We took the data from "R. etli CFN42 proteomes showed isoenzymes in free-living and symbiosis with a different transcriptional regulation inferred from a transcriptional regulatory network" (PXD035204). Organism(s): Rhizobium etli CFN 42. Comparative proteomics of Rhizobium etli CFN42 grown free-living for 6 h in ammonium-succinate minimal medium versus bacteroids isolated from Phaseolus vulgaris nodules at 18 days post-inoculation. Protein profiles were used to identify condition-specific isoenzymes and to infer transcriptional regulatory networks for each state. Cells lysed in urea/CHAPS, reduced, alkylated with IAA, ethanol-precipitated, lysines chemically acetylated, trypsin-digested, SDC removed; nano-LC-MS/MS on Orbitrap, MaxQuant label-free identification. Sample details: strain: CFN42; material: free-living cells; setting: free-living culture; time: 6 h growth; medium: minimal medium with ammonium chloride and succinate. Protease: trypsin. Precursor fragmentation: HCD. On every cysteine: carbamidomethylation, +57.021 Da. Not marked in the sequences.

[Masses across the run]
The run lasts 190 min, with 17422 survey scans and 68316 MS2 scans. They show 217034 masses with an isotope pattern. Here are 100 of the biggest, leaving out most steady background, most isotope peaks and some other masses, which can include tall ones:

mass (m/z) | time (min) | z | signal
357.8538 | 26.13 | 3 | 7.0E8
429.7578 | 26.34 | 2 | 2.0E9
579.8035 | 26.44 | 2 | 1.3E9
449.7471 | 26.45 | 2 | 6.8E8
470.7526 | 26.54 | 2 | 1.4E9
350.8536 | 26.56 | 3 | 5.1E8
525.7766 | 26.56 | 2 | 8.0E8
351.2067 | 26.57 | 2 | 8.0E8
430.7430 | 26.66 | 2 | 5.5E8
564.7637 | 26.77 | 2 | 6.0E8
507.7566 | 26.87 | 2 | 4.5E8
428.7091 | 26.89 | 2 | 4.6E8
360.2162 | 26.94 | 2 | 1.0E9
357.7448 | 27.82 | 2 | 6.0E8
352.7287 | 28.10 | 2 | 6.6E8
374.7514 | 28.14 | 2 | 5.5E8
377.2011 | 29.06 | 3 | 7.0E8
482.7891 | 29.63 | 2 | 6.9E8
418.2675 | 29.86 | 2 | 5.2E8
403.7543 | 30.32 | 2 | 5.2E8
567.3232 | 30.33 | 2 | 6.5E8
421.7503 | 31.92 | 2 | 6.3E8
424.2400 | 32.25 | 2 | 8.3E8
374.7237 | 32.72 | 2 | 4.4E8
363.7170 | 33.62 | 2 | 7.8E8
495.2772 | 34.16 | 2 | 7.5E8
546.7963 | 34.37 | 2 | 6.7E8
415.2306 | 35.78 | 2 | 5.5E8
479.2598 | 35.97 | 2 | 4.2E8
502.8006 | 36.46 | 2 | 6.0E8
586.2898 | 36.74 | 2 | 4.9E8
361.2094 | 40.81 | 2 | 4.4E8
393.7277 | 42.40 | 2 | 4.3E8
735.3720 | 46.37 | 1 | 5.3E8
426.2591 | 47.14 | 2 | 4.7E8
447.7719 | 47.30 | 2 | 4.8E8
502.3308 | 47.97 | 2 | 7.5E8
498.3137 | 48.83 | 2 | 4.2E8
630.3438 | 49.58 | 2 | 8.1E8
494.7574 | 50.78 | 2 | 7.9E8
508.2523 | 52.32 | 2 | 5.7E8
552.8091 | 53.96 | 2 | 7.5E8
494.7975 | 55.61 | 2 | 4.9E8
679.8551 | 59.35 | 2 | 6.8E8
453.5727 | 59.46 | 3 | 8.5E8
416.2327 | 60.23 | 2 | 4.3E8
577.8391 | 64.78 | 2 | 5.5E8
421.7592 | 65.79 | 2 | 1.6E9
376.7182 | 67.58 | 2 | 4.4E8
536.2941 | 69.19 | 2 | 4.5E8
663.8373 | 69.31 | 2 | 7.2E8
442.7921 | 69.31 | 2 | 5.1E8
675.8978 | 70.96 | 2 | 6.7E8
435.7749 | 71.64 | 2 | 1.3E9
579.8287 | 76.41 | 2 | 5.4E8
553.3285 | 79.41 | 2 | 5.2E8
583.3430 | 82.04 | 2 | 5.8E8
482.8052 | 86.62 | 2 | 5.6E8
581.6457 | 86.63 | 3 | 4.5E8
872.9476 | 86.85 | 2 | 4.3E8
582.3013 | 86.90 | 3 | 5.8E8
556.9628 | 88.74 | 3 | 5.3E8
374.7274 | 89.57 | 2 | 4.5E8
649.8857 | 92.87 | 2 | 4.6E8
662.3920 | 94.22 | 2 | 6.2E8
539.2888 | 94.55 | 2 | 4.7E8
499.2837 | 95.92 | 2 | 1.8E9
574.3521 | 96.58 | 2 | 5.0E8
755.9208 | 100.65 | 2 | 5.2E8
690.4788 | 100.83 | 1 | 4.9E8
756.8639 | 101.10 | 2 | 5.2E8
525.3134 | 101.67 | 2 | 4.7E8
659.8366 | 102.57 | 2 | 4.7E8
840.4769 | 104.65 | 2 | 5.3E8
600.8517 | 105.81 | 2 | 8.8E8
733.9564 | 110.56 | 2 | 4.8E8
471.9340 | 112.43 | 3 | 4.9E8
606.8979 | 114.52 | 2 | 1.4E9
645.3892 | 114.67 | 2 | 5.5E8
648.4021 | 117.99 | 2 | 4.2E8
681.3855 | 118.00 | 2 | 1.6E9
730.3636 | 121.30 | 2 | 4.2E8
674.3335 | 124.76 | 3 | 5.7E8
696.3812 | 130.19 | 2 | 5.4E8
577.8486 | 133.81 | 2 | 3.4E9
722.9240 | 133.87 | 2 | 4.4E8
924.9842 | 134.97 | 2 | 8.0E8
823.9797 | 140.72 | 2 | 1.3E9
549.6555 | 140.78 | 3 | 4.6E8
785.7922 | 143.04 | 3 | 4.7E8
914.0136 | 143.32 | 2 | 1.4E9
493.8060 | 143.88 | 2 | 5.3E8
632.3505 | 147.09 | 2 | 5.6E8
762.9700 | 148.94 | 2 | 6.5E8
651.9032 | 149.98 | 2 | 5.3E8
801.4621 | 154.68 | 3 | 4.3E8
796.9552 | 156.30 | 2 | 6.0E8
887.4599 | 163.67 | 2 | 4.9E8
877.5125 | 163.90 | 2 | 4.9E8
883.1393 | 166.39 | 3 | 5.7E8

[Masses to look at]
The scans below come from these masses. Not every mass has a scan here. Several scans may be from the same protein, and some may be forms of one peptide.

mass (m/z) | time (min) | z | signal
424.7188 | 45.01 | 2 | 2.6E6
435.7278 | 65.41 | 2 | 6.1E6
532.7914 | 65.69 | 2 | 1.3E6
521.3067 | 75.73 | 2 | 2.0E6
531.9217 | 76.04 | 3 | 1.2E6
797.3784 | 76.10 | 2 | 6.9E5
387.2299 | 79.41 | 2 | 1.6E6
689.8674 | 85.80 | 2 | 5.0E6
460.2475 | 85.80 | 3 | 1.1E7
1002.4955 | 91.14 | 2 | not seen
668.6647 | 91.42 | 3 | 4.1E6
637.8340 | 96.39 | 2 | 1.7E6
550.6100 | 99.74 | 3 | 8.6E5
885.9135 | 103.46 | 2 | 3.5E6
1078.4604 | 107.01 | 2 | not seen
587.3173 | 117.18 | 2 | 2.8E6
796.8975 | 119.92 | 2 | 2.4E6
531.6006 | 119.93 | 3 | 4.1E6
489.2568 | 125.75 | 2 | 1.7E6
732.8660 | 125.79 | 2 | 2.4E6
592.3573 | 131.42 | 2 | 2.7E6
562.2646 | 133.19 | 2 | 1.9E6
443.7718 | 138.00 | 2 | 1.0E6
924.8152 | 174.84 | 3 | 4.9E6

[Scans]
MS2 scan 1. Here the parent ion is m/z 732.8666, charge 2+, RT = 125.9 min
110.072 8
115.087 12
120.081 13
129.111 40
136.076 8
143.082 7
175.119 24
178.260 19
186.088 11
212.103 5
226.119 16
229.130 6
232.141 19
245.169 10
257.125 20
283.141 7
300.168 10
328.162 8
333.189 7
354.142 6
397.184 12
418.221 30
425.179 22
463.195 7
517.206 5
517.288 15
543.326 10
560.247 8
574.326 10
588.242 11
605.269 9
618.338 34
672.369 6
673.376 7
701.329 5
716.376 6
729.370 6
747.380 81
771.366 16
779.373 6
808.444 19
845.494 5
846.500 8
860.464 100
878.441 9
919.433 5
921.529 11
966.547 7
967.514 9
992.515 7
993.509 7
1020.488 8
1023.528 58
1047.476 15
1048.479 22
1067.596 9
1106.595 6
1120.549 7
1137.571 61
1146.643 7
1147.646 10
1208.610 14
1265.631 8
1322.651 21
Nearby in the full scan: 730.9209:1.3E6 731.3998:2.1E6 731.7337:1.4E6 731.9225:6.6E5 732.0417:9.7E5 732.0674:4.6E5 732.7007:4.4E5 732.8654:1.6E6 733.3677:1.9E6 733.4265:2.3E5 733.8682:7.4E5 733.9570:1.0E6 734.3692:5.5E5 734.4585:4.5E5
Assignment: AAGGANYIETVWGR
Certainty: confident
Other contenders: none in contention
Source protein: Cell cycle response regulator CtrA (ctrA, Q2K4Y9)
Peak identities:
- 115.09: a2
- 136.08: imm. Y
- 143.08: b2
- 175.12: y1
- 186.09: internal AN
- 229.13: a4
- 232.14: y2
- 257.13: b4
- 300.17: a5
- 328.16: b5
- 418.22: y3
- 425.18: b6-NH3
- 517.29: y4
- 588.24: b7-NH3
- 605.27: b7
- 618.34: y5
- 701.33: b8-NH3
- 729.37: y6-H2O
- 747.38: y6
- 860.46: y7
- 1023.53: y8
- 1120.55: y9-NH3
- 1137.57: y9
- 1208.61: y10
- 1265.63: y11
- 1322.65: y12

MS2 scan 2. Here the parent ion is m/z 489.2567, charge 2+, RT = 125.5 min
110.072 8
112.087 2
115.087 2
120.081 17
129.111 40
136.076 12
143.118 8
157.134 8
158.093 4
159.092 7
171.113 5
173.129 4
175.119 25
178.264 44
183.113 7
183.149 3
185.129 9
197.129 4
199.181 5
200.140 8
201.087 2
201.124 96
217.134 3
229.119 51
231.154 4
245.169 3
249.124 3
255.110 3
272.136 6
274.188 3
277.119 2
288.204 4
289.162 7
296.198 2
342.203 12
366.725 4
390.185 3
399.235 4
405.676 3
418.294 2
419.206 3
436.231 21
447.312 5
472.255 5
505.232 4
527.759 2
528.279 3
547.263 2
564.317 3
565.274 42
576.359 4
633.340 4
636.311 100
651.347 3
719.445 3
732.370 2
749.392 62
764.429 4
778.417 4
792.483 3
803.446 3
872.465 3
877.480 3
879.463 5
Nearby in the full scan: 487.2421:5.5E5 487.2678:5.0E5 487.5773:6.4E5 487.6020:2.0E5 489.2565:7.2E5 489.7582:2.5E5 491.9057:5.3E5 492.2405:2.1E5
Assignment: DLLAEFNR
Certainty: confident
Other contenders: none in contention
Source protein: Probable transcriptional regulator protein, TetR family (RHE_CH00565, Q2KCQ3)
Peak identities:
- 112.09: imm. R-NH3
- 120.08: imm. F
- 157.13: internal LA-CO
- 158.09: y1-NH3
- 175.12: y1
- 185.13: internal LA
- 201.09: internal AE
- 201.12: a2
- 229.12: b2
- 249.12: internal EF-CO
- 272.14: y2-NH3
- 277.12: internal EF
- 289.16: y2
- 342.20: b3
- 419.21: y3-NH3
- 436.23: y3
- 547.26: y4-H2O
- 565.27: y4
- 636.31: y5
- 732.37: y6-NH3
- 749.39: y6

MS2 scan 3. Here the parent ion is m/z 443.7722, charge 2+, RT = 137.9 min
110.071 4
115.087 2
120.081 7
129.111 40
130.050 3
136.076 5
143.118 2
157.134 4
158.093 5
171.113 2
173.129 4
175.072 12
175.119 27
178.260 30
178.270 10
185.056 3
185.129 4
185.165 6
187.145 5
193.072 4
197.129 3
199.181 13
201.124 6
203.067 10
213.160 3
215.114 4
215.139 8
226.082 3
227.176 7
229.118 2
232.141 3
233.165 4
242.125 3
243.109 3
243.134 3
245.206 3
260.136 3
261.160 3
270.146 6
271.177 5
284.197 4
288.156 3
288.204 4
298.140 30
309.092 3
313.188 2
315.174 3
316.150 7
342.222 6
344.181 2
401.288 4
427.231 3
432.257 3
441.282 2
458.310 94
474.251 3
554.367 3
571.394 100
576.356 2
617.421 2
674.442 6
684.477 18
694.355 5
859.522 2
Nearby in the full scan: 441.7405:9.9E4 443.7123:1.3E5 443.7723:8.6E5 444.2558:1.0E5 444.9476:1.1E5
Assignment: DSIIGLLR
Certainty: confident
Other contenders: none in contention
Source protein: Insertion sequence transposase protein, IS66 family (RHE_CH00239, Q2K2I6)
Peak identities:
- 143.12: internal IG-CO
- 158.09: y1-NH3
- 171.11: internal IG
- 173.13: internal SI-CO
- 175.07: a2
- 175.12: y1
- 185.06: b2-H2O
- 199.18: internal II-CO
- 201.12: internal SI
- 203.07: b2
- 227.18: internal II
- 271.18: y2-NH3
- 284.20: internal IIG
- 288.16: a3
- 288.20: y2
- 298.14: b3-H2O
- 316.15: b3
- 401.29: y3
- 441.28: y4-NH3
- 458.31: y4
- 554.37: y5-NH3
- 571.39: y5
- 684.48: y6

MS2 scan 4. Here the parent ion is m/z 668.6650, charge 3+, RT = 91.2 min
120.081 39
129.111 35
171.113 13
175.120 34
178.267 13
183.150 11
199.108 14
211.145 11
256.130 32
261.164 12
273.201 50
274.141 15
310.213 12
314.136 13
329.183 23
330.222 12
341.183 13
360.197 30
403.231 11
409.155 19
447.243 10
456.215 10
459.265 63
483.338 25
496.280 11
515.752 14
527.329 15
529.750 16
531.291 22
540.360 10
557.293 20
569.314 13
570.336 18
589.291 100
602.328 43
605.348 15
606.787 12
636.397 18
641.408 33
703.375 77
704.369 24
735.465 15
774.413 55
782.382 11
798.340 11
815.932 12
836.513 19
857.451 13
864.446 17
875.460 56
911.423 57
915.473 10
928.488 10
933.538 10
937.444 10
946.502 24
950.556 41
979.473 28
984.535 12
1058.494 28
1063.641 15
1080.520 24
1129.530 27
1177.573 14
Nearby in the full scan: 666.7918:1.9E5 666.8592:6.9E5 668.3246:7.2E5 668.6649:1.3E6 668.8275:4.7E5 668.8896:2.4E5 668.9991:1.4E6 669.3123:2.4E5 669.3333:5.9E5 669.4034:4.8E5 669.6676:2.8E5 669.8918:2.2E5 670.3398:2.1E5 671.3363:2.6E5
Assignment: IGNRPDEEFATATAQVER
Certainty: confident
Other contenders: none in contention
Source protein: 2-oxo-4-hydroxy-4-carboxy-5-ureidoimidazoline decarboxylase (RHE_CH03141, Q2K5H9)
Peak identities:
- 120.08: imm. F
- 171.11: b2
- 175.12: y1
- 256.13: internal TAT-H2O
- 274.14: internal TAT
- 403.23: y3
- 456.22: b8^2
- 529.75: b9^2
- 531.29: y4
- 602.33: y5
- 606.79: b11-H2O^2
- 703.38: y6
- 774.41: y7
- 782.38: b7
- 857.45: y8-H2O
- 875.46: y8
- 911.42: b8
- 928.49: y9-H2O
- 937.44: y17-NH3^2
- 946.50: y9
- 1058.49: b9
- 1129.53: b10

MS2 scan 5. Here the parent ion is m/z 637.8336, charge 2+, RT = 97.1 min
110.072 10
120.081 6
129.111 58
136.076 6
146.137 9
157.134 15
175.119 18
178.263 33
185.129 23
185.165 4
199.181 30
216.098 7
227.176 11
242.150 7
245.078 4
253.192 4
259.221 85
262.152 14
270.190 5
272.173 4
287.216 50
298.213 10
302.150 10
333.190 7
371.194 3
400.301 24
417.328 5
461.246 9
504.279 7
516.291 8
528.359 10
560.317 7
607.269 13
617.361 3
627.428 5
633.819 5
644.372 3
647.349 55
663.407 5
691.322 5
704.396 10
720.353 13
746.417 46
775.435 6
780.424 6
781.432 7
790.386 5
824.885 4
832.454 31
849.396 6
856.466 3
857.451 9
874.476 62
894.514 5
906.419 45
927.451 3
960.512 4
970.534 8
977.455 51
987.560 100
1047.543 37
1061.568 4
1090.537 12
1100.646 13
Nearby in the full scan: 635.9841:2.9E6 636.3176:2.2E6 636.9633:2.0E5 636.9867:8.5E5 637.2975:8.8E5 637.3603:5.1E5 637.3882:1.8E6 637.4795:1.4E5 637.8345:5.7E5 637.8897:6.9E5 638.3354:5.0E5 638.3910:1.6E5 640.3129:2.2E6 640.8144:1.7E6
Assignment: LAIAGELTEDSR
Certainty: confident
Other contenders: none in contention
Source protein: 2-oxo-4-hydroxy-4-carboxy-5-ureidoimidazoline decarboxylase (RHE_CH03141, Q2K5H9)
Peak identities:
- 157.13: a2
- 175.12: y1
- 185.13: b2
- 242.15: internal IAG
- 262.15: y2
- 298.21: b3
- 371.19: internal IAGE
- 607.27: y5
- 720.35: y6
- 849.40: y7
- 906.42: y8
- 977.46: y9
- 1090.54: y10

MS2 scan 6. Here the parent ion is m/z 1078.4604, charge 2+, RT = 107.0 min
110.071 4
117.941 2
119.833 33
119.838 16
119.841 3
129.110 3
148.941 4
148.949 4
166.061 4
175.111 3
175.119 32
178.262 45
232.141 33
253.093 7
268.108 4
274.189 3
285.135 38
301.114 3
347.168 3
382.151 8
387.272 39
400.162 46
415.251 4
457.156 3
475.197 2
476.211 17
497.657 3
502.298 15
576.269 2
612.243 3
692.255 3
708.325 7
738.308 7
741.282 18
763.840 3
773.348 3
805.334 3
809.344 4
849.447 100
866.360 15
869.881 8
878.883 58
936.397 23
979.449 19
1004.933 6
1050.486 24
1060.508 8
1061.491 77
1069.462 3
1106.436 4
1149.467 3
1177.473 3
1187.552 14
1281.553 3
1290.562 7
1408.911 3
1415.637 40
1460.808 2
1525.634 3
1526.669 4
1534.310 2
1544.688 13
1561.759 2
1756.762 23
Assignment: FHDPDEPMHALGAFDEDGR
Certainty: confident
Other contenders: none in contention
Source protein: Probable acetyltransferase protein (RHE_CH02319, Q2K7T7)
Peak identities:
- 110.07: imm. H
- 175.12: y1
- 232.14: y2
- 253.09: internal HD
- 285.14: b2
- 347.17: y3
- 382.15: b3-H2O
- 400.16: b3
- 457.16: internal DPDE
- 476.21: y4
- 612.24: b5
- 708.33: y13^2
- 738.31: y6
- 741.28: b6
- 763.84: y14-H2O^2
- 809.34: y7
- 866.36: y8
- 869.88: y16-H2O^2
- 878.88: y16^2
- 936.40: y17^2
- 979.45: y9
- 1004.93: y18^2
- 1050.49: y10
- 1069.46: prec-H2O^2
- 1106.44: b9
- 1177.47: b10
- 1187.55: y11
- 1290.56: b11
- 1415.64: y13
- 1526.67: y14-H2O
- 1544.69: y14
- 1756.76: y16

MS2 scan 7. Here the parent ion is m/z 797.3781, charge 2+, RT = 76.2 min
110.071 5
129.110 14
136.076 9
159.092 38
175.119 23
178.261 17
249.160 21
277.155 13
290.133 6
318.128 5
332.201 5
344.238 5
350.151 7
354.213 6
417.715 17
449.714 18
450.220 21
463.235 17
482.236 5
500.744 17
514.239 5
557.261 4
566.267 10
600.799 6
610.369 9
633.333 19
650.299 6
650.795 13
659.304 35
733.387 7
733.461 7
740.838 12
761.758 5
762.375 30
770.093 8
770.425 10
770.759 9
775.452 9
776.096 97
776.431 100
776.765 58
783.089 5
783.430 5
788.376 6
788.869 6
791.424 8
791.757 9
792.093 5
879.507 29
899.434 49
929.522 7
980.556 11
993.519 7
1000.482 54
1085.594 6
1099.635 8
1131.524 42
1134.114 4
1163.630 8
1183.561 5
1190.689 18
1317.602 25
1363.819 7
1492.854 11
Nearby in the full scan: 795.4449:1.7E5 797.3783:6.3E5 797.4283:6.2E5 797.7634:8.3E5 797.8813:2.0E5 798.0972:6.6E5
Assignment: LYWMTHETNATAR
Certainty: confident
Other contenders: none in contention
Source protein: Probable acetyltransferase protein (RHE_CH02319, Q2K7T7)
Peak identities:
- 110.07: imm. H
- 136.08: imm. Y
- 159.09: imm. W
- 175.12: y1
- 249.16: a2
- 277.16: b2
- 290.13: internal WM-CO
- 318.13: internal WM
- 350.15: internal YW
- 450.22: y8^2
- 463.24: b3
- 500.74: y9^2
- 557.26: y10-H2O^2
- 566.27: y10^2
- 633.33: y6
- 650.30: y11-H2O^2
- 650.80: y11-NH3^2
- 659.30: y11^2
- 740.84: y12^2
- 762.38: y7
- 788.38: prec-H2O^2
- 788.87: prec-NH3^2
- 899.43: y8
- 1000.48: y9
- 1131.52: y10
- 1317.60: y11

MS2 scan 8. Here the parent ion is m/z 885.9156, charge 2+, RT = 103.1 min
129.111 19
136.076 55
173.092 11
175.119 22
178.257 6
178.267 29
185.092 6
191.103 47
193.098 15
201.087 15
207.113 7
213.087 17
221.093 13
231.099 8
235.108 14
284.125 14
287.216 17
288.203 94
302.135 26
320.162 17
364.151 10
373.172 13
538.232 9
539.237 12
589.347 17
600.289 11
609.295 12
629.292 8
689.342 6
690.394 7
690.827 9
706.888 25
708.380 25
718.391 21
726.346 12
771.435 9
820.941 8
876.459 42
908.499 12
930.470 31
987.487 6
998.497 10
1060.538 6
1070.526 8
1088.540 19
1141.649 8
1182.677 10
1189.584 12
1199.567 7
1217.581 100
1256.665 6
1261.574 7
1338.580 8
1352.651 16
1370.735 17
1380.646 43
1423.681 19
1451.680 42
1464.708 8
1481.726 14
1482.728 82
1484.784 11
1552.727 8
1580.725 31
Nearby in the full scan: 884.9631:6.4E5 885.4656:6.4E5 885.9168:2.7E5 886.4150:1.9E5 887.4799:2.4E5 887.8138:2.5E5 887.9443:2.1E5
Assignment: GYVLREPDGTEYAETA
Certainty: confident
Other contenders: none in contention
Source protein: Cell cycle response regulator CtrA (ctrA, Q2K4Y9)
Peak identities:
- 136.08: imm. Y
- 173.09: y2-H2O
- 185.09: internal PD-CO
- 191.10: y2
- 193.10: a2
- 201.09: internal AE
- 207.11: internal YA-CO
- 213.09: internal PD
- 221.09: b2
- 231.10: internal TE
- 235.11: internal YA
- 302.14: y3-H2O
- 320.16: b3
- 364.15: internal EYA
- 373.17: y4-H2O
- 589.35: b5
- 600.29: b11-H2O^2
- 609.30: b11^2
- 690.39: a6
- 690.83: b12^2
- 718.39: b6
- 726.35: b13^2
- 930.47: b8
- 987.49: b9
- 1060.54: a10
- 1070.53: b10-H2O
- 1088.54: b10
- 1189.58: a11
- 1199.57: b11-H2O
- 1217.58: b11
- 1338.58: y12
- 1352.65: a12
- 1380.65: b12
- 1423.68: a13
- 1451.68: b13
- 1552.73: a14
- 1580.73: b14
Likely also present: ELDRDQIQPASLDLR, 2+, precursor 884.96. Ions: y1 175.12, y2 288.20, b5 629.29, y7 771.44, b8 998.50, b13 1481.73

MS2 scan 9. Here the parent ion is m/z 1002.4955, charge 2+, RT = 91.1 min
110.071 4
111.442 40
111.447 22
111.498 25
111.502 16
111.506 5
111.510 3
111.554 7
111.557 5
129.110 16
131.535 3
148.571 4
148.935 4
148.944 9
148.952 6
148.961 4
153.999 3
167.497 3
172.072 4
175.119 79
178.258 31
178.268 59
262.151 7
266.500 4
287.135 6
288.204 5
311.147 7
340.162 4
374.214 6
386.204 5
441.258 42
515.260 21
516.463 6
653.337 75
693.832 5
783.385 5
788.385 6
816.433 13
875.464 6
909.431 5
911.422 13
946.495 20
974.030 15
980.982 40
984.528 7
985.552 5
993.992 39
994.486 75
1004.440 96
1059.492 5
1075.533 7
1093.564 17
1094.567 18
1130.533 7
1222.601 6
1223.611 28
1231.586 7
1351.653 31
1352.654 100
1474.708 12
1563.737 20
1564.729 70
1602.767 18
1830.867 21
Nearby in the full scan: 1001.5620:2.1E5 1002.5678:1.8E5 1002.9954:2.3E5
Same neutral mass as scan 4, in a different charge state and at about the same time. Recurring here: scan 4's b8, y1, y8 and y9.
Assignment: IGNRPDEEFATATAQVER
Certainty: probable
Other contenders: none in contention
Source protein: 2-oxo-4-hydroxy-4-carboxy-5-ureidoimidazoline decarboxylase (RHE_CH03141, Q2K5H9)
Peak identities:
- 175.12: y1
- 287.14: y2-NH3
- 386.20: y3-NH3
- 441.26: b4
- 653.34: b6
- 875.46: y8
- 911.42: b8
- 946.50: y9
- 993.99: prec-NH3^2
- 994.49: prec-NH3^2+i
- 1093.56: y10
- 1094.57: y10+i
- 1222.60: y11
- 1351.65: y12
- 1563.74: y14

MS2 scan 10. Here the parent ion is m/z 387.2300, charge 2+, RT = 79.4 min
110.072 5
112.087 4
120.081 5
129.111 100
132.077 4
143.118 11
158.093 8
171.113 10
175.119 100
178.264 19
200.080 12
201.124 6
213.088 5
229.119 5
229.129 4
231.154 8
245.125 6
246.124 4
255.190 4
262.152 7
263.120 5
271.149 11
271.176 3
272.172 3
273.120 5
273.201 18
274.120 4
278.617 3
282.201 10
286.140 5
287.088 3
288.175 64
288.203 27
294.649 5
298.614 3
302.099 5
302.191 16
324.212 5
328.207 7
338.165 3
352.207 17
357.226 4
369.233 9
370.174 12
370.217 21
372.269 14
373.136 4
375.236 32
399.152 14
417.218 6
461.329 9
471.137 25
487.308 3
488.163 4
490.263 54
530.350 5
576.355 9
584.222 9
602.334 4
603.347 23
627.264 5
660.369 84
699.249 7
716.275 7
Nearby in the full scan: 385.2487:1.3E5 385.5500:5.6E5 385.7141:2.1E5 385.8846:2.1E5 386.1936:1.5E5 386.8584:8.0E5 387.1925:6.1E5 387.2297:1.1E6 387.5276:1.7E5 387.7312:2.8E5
Assignment: LGIDISR
Certainty: confident
Other contenders: none in contention
Source protein: Insertion sequence transposase protein, IS66 family (RHE_CH00239, Q2K2I6)
Peak identities:
- 112.09: imm. R-NH3
- 143.12: a2
- 158.09: y1-NH3
- 171.11: b2
- 175.12: y1
- 245.13: y2-NH3
- 262.15: y2
- 286.14: internal GID
- 357.23: y3-H2O
- 375.24: y3
- 490.26: y4
- 603.35: y5
- 660.37: y6

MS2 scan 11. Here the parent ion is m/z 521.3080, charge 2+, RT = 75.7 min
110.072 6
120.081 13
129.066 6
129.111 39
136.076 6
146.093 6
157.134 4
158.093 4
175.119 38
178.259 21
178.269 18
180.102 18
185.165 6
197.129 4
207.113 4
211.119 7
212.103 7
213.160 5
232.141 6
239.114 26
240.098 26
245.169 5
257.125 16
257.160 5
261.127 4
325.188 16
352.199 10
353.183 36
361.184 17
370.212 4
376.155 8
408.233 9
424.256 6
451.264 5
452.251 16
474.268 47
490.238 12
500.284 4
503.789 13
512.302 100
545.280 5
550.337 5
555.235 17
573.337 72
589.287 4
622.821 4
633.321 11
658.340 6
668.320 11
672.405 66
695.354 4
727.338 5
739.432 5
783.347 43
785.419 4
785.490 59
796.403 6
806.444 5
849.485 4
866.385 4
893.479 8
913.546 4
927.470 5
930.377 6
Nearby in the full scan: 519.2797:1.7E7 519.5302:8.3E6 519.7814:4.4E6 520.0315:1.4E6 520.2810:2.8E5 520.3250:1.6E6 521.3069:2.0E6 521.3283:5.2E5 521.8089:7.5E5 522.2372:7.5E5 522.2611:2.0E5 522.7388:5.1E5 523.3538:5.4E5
Assignment: QQIVVIADR
Certainty: confident
Other contenders: none in contention
Source protein: Probable transcriptional regulator protein, TetR family (RHE_CH00565, Q2KCQ3)
Peak identities:
- 158.09: y1-NH3
- 175.12: y1
- 185.17: internal IV-CO
- 213.16: internal IV
- 239.11: b2-H2O
- 240.10: b2-NH3
- 257.13: b2
- 352.20: b3-H2O
- 353.18: b3-NH3
- 361.18: y3
- 370.21: b3
- 451.26: b4-H2O
- 452.25: b4-NH3
- 474.27: y4
- 512.30: prec-H2O^2
- 550.34: b5-H2O
- 573.34: y5
- 672.41: y6
- 785.49: y7
- 849.49: b8-H2O
- 913.55: y8
Likely also present: LM[Oxidation]DLGCYR, 2+, precursor 522.24. Ions: b2 261.13, b3 376.16, y4 555.24, y5 668.32, y6 783.35, y7 930.38

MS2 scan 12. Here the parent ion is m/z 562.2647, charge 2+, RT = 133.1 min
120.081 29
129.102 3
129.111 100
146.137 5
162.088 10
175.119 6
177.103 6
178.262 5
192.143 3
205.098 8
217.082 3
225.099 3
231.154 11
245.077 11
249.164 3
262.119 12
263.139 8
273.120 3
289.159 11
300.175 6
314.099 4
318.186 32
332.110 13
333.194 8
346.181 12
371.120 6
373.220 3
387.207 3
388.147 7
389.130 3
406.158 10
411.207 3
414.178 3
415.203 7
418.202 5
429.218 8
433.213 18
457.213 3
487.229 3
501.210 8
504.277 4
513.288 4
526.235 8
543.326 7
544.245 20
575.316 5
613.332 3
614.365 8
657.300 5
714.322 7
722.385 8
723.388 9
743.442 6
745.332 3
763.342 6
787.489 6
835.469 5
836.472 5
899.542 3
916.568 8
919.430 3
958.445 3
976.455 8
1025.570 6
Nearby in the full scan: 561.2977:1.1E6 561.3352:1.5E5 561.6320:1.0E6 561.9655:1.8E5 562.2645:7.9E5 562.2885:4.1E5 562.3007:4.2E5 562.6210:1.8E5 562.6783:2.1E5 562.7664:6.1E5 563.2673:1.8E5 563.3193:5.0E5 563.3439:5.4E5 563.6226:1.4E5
Assignment: FGGVFEHSPF
Certainty: probable
Other contenders: none in contention
Source protein: 2-oxo-4-hydroxy-4-carboxy-5-ureidoimidazoline decarboxylase (RHE_CH03141, Q2K5H9)
Peak identities:
- 120.08: imm. F
- 177.10: a2
- 205.10: b2
- 262.12: b3
- 263.14: y2
- 487.23: y4
- 745.33: y6-H2O
- 763.34: y6
- 919.43: y8
- 958.45: b9
- 976.46: y9

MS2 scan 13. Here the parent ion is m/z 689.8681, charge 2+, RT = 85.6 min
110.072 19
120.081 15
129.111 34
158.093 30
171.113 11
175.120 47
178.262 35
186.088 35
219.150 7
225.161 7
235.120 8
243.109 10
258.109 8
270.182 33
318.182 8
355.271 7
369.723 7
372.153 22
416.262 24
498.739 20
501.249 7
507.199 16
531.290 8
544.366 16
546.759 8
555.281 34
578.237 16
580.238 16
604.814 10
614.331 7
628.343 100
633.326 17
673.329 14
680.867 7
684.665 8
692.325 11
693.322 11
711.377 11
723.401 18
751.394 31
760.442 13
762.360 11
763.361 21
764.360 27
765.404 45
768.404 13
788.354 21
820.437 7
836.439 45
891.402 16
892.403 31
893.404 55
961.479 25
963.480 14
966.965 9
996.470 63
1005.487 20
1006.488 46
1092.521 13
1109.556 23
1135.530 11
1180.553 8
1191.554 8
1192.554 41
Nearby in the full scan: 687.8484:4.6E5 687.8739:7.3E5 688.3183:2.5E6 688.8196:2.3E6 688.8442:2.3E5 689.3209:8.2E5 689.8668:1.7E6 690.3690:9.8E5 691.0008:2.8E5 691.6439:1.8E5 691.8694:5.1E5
Assignment: LGVLCAHPDLAGR
Certainty: confident
Other contenders: none in contention
Source protein: 2-oxo-4-hydroxy-4-carboxy-5-ureidoimidazoline decarboxylase (RHE_CH03141, Q2K5H9)
Peak identities:
- 110.07: imm. H
- 158.09: y1-NH3
- 171.11: b2
- 175.12: y1
- 235.12: internal HP
- 270.18: b3
- 416.26: y4
- 498.74: y9^2
- 531.29: y5
- 555.28: y10^2
- 604.81: y11^2
- 614.33: b6
- 628.34: y6
- 633.33: y12^2
- 680.87: prec-H2O^2
- 723.40: a7
- 751.39: b7
- 765.40: y7
- 836.44: y8
- 963.48: b9
- 996.47: y9
- 1092.52: y10-NH3
- 1109.56: y10
Likely also present: NAGEIEALAGCDR, 2+, precursor 688.32. Ions: b2 186.09, b3 243.11, b4 372.15, y4 507.20, y5 578.24, y7 762.36, y8 891.40

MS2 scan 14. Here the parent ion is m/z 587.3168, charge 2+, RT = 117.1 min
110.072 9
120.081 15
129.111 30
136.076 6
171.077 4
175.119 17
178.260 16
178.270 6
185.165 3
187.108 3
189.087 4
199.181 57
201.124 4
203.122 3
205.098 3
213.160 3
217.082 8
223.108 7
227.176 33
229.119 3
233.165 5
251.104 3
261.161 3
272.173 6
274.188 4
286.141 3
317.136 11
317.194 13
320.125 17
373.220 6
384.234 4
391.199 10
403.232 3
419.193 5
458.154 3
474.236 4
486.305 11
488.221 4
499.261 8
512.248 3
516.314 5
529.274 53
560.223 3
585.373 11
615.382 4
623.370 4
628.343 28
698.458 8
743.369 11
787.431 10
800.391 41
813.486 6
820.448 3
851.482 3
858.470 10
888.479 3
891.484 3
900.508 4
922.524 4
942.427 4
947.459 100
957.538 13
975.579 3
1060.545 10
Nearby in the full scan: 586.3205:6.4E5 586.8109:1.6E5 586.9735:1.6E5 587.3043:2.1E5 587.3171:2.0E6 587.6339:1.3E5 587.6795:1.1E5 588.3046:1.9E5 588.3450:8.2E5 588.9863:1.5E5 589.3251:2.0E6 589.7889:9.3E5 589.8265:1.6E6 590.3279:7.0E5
Assignment: ILFGDVPDAAR
Certainty: confident
Other contenders: none in contention
Source protein: Probable transcriptional regulator protein, TetR family (RHE_CH00565, Q2KCQ3)
Peak identities:
- 120.08: imm. F
- 175.12: y1
- 199.18: a2
- 205.10: internal FG
- 227.18: b2
- 233.17: internal LF-CO
- 261.16: internal LF
- 317.19: y3
- 320.13: internal FGD
- 419.19: internal FGDV
- 474.24: y9^2
- 512.25: y5-NH3
- 529.27: y5
- 628.34: y6
- 743.37: y7
- 800.39: y8
- 947.46: y9
- 1060.55: y10

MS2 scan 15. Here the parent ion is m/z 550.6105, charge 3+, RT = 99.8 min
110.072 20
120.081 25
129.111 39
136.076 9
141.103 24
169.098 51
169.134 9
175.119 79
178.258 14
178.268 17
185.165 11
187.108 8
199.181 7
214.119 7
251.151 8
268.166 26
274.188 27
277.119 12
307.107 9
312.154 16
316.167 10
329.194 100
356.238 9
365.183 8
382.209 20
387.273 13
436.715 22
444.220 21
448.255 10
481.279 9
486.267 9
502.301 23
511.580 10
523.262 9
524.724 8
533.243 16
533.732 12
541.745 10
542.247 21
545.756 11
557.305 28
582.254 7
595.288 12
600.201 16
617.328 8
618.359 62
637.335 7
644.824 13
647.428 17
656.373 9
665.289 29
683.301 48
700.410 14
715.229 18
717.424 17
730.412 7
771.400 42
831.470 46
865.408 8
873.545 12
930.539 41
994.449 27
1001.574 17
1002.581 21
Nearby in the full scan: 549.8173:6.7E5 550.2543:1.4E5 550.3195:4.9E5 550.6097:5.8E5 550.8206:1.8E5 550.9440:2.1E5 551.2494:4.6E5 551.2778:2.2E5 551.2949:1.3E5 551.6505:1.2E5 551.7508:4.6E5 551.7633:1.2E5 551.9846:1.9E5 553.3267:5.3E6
Assignment: IHTDDTPVDVLDPGR
Certainty: confident
Other contenders: none in contention
Source protein: Insertion sequence transposase protein, IS66 family (RHE_CH00239, Q2K2I6)
Peak identities:
- 110.07: imm. H
- 175.12: y1
- 251.15: b2
- 312.15: internal PVD
- 329.19: y3
- 444.22: y4
- 557.31: y5
- 582.25: b5
- 656.37: y6
- 665.29: b6-H2O
- 683.30: b6
- 771.40: y7
- 994.45: b9

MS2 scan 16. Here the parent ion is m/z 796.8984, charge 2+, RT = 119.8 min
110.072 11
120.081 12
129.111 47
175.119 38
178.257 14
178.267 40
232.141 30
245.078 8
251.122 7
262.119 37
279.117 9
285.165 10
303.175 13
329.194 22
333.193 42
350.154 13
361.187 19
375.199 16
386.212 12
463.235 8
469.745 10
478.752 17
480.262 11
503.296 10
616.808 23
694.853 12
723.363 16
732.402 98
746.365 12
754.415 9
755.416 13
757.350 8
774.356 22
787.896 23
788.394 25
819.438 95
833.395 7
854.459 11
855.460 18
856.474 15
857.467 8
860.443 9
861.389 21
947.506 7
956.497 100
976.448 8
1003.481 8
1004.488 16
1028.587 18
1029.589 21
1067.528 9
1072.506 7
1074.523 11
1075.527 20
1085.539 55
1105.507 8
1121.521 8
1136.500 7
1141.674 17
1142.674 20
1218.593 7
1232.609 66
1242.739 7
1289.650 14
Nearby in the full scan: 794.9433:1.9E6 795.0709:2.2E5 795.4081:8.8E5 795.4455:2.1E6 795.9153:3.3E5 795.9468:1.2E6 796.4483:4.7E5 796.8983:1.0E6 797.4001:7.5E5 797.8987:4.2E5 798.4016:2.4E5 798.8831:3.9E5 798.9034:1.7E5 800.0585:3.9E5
Compared with scan 12, the neutral mass is about 469.27 Da heavier. Shared peaks include scan 12's b3. Moved by the same mass: scan 12's y2 to 732.40 (y6 here), y4 to 956.50 (y8 here), y6 to 1232.61 (y10 here).
Assignment: FGGVFEHSPFIAER
Certainty: confident
Other contenders: none in contention
Source protein: 2-oxo-4-hydroxy-4-carboxy-5-ureidoimidazoline decarboxylase (RHE_CH03141, Q2K5H9)
Peak identities:
- 110.07: imm. H
- 120.08: imm. F
- 175.12: y1
- 262.12: b3
- 333.19: a4
- 361.19: b4
- 375.20: y3
- 469.75: y8-H2O^2
- 478.75: y8^2
- 616.81: y10^2
- 694.85: y12^2
- 723.36: y13^2
- 732.40: y6
- 746.37: a7
- 774.36: b7
- 787.90: prec-H2O^2
- 788.39: prec-H2O^2+i
- 819.44: y7
- 833.40: a8
- 861.39: b8
- 956.50: y8
- 1067.53: y9-H2O
- 1085.54: y9
- 1105.51: b10
- 1218.59: b11
- 1232.61: y10

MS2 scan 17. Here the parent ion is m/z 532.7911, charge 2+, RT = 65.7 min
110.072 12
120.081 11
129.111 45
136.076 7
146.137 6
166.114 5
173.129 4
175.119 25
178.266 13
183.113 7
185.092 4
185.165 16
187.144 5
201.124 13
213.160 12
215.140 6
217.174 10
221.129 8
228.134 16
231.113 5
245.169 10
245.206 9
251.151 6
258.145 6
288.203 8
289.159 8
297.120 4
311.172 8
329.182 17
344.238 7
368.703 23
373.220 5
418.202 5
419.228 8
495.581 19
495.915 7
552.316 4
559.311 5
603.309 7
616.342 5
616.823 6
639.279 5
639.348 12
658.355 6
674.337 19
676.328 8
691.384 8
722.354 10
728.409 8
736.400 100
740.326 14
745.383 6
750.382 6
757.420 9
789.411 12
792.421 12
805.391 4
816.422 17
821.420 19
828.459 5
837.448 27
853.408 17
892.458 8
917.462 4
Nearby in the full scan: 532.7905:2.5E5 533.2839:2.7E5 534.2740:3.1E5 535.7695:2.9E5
Assignment: AGVTPSTIYR
Certainty: confident
Other contenders: none in contention
Source protein: Probable transcriptional regulator protein, TetR family (RHE_CH00565, Q2KCQ3)
Peak identities:
- 136.08: imm. Y
- 175.12: y1
- 228.13: b3
- 258.15: internal GVT
- 311.17: b4-H2O
- 329.18: b4
- 368.70: y6^2
- 419.23: y7^2
- 552.32: y4
- 639.35: y5
- 736.40: y6
- 837.45: y7

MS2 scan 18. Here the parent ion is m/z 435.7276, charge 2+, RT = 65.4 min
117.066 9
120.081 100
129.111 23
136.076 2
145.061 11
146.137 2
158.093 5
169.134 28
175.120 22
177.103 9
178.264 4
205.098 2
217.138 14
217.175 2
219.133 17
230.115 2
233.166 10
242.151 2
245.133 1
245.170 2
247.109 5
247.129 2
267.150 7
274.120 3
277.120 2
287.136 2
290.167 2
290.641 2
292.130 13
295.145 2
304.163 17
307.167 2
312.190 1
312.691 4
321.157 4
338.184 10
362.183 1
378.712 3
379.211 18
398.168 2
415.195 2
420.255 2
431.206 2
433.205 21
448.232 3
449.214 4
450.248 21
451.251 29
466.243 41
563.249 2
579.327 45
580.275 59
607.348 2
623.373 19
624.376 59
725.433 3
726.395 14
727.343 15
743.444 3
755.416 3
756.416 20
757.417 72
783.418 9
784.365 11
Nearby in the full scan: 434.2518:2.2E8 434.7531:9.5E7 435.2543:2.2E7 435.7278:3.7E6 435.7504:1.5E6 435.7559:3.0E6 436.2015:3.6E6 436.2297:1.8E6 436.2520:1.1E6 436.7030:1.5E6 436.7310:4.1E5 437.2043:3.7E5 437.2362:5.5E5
Assignment: SGFIQYR
Certainty: confident
Other contenders: none in contention
Source protein: Probable acetyltransferase protein (RHE_CH02319, Q2K7T7)
Peak identities:
- 117.07: a2
- 120.08: imm. F
- 136.08: imm. Y
- 145.06: b2
- 158.09: y1-NH3
- 175.12: y1
- 274.12: b3-H2O
- 290.17: y4^2
- 292.13: b3
- 321.16: y2-NH3
- 338.18: y2
- 448.23: y3-H2O
- 449.21: y3-NH3
- 466.24: y3
- 579.33: y4
- 726.40: y5
- 783.42: y6
Likely also present: SGFFEER, 2+, precursor 436.20. Ions: y2 304.16, y3 433.21, y4 580.28, y5 727.34, y6 784.37

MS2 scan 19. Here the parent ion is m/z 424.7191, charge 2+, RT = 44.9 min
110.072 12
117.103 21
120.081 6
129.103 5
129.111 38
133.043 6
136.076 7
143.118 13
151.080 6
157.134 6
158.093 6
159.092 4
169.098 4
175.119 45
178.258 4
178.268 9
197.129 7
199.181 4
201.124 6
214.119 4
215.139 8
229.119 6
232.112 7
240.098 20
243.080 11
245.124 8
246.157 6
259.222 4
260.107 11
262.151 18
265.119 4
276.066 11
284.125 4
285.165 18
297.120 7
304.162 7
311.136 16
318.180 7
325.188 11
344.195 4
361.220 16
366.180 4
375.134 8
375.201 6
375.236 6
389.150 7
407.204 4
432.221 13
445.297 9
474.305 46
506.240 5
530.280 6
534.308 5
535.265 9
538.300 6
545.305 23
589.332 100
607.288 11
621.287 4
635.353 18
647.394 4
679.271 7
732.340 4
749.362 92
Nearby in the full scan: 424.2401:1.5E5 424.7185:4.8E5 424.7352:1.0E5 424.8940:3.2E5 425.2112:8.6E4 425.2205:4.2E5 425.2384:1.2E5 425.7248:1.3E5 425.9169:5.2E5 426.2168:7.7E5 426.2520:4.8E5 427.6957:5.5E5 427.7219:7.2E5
Assignment: VCDLVSR
Certainty: confident
Other contenders: none in contention
Source protein: Probable transcriptional regulator protein, TetR family (RHE_CH00565, Q2KCQ3)
Peak identities:
- 133.04: imm. C(cam)
- 158.09: y1-NH3
- 175.12: y1
- 201.12: internal DL-CO
- 229.12: internal DL
- 232.11: a2
- 245.12: y2-NH3
- 260.11: b2
- 262.15: y2
- 276.07: internal CD
- 344.20: y3-NH3
- 361.22: y3
- 366.18: y6-H2O^2
- 375.13: b3
- 389.15: internal CDL
- 474.31: y4
- 589.33: y5
- 732.34: y6-NH3
- 749.36: y6

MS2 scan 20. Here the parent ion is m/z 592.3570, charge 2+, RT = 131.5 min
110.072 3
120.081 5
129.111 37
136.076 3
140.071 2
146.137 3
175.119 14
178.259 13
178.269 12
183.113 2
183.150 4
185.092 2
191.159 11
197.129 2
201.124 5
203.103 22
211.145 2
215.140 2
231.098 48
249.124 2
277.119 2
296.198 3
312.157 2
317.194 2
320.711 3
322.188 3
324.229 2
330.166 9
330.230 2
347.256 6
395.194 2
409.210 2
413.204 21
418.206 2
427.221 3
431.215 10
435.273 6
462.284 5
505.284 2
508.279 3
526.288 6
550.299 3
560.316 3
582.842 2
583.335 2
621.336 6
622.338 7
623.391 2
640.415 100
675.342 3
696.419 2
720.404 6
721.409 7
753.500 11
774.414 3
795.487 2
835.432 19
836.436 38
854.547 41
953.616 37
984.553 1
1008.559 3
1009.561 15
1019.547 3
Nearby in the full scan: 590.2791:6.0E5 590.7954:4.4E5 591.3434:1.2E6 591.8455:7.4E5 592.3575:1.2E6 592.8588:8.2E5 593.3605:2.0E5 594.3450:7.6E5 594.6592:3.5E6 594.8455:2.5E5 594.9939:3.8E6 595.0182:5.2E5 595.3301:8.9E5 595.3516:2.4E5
Assignment: TEVTIPLIAAR
Certainty: confident
Other contenders: none in contention
Source protein: Probable transcriptional regulator protein, TetR family (RHE_CH00565, Q2KCQ3)
Peak identities:
- 175.12: y1
- 183.11: internal VT-H2O
- 183.15: internal IP-CO
- 197.13: internal TI-H2O
- 201.12: internal VT
- 203.10: a2
- 211.15: internal IP
- 215.14: internal TI
- 231.10: b2
- 312.16: b3-H2O
- 317.19: y3
- 320.71: y6^2
- 324.23: internal IPL
- 330.17: b3
- 413.20: b4-H2O
- 431.22: b4
- 526.29: b5-H2O
- 623.39: y6-NH3
- 640.42: y6
- 753.50: y7
- 854.55: y8
- 953.62: y9

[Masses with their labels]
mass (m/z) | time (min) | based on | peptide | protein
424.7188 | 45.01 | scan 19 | VCDLVSR | Probable transcriptional regulator protein, TetR family (Q2KCQ3)
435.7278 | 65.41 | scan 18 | SGFIQYR | Probable acetyltransferase protein (Q2K7T7)
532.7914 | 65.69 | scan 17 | AGVTPSTIYR | Probable transcriptional regulator protein, TetR family (Q2KCQ3)
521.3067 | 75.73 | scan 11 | QQIVVIADR | Probable transcriptional regulator protein, TetR family (Q2KCQ3)
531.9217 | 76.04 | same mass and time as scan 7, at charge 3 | LYWMTHETNATAR | Probable acetyltransferase protein (Q2K7T7)
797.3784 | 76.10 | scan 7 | LYWMTHETNATAR | Probable acetyltransferase protein (Q2K7T7)
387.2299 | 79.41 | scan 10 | LGIDISR | Insertion sequence transposase protein, IS66 family (Q2K2I6)
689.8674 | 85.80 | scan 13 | LGVLCAHPDLAGR | 2-oxo-4-hydroxy-4-carboxy-5-ureidoimidazoline decarboxylase (Q2K5H9)
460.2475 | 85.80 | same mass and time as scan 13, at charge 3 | LGVLCAHPDLAGR | 2-oxo-4-hydroxy-4-carboxy-5-ureidoimidazoline decarboxylase (Q2K5H9)
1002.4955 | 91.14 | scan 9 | IGNRPDEEFATATAQVER | 2-oxo-4-hydroxy-4-carboxy-5-ureidoimidazoline decarboxylase (Q2K5H9)
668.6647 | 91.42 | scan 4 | IGNRPDEEFATATAQVER | 2-oxo-4-hydroxy-4-carboxy-5-ureidoimidazoline decarboxylase (Q2K5H9)
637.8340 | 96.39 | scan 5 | LAIAGELTEDSR | 2-oxo-4-hydroxy-4-carboxy-5-ureidoimidazoline decarboxylase (Q2K5H9)
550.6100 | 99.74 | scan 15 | IHTDDTPVDVLDPGR | Insertion sequence transposase protein, IS66 family (Q2K2I6)
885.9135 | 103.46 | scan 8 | GYVLREPDGTEYAETA | ctrA
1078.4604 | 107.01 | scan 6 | FHDPDEPMHALGAFDEDGR | Probable acetyltransferase protein (Q2K7T7)
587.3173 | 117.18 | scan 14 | ILFGDVPDAAR | Probable transcriptional regulator protein, TetR family (Q2KCQ3)
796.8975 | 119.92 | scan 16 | FGGVFEHSPFIAER | 2-oxo-4-hydroxy-4-carboxy-5-ureidoimidazoline decarboxylase (Q2K5H9)
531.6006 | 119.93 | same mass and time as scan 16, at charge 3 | FGGVFEHSPFIAER | 2-oxo-4-hydroxy-4-carboxy-5-ureidoimidazoline decarboxylase (Q2K5H9)
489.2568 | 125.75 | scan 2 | DLLAEFNR | Probable transcriptional regulator protein, TetR family (Q2KCQ3)
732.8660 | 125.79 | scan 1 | AAGGANYIETVWGR | ctrA
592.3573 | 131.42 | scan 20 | TEVTIPLIAAR | Probable transcriptional regulator protein, TetR family (Q2KCQ3)
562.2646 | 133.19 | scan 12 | FGGVFEHSPF | 2-oxo-4-hydroxy-4-carboxy-5-ureidoimidazoline decarboxylase (Q2K5H9)
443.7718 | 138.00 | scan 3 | DSIIGLLR | Insertion sequence transposase protein, IS66 family (Q2K2I6)
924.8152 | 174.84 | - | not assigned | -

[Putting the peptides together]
- Scans 1 and 8: 2 peptides of Cell cycle response regulator CtrA (ctrA, Q2K4Y9). These scans cover residues 204-233 of its 233 residues.
- Scans 2, 11, 14, 17, 19 and 20: 6 peptides of Probable transcriptional regulator protein, TetR family (RHE_CH00565, Q2KCQ3). These scans cover residues 45-73, 147-155 and 181-198 of its 204 residues.
- Scans 3, 10 and 15: 3 peptides of Insertion sequence transposase protein, IS66 family (RHE_CH00239, Q2K2I6). These scans cover residues 37-44, 212-218 and 249-263 of its 521 residues.
- Scans 4, 5, 9, 12, 13 and 16: 5 peptides of 2-oxo-4-hydroxy-4-carboxy-5-ureidoimidazoline decarboxylase (RHE_CH03141, Q2K5H9). These scans cover residues 11-24, 57-81 and 135-152 of its 166 residues.
- Scans 6, 7 and 18: 3 peptides of Probable acetyltransferase protein (RHE_CH02319, Q2K7T7). These scans cover residues 43-61, 117-129 and 139-145 of its 148 residues.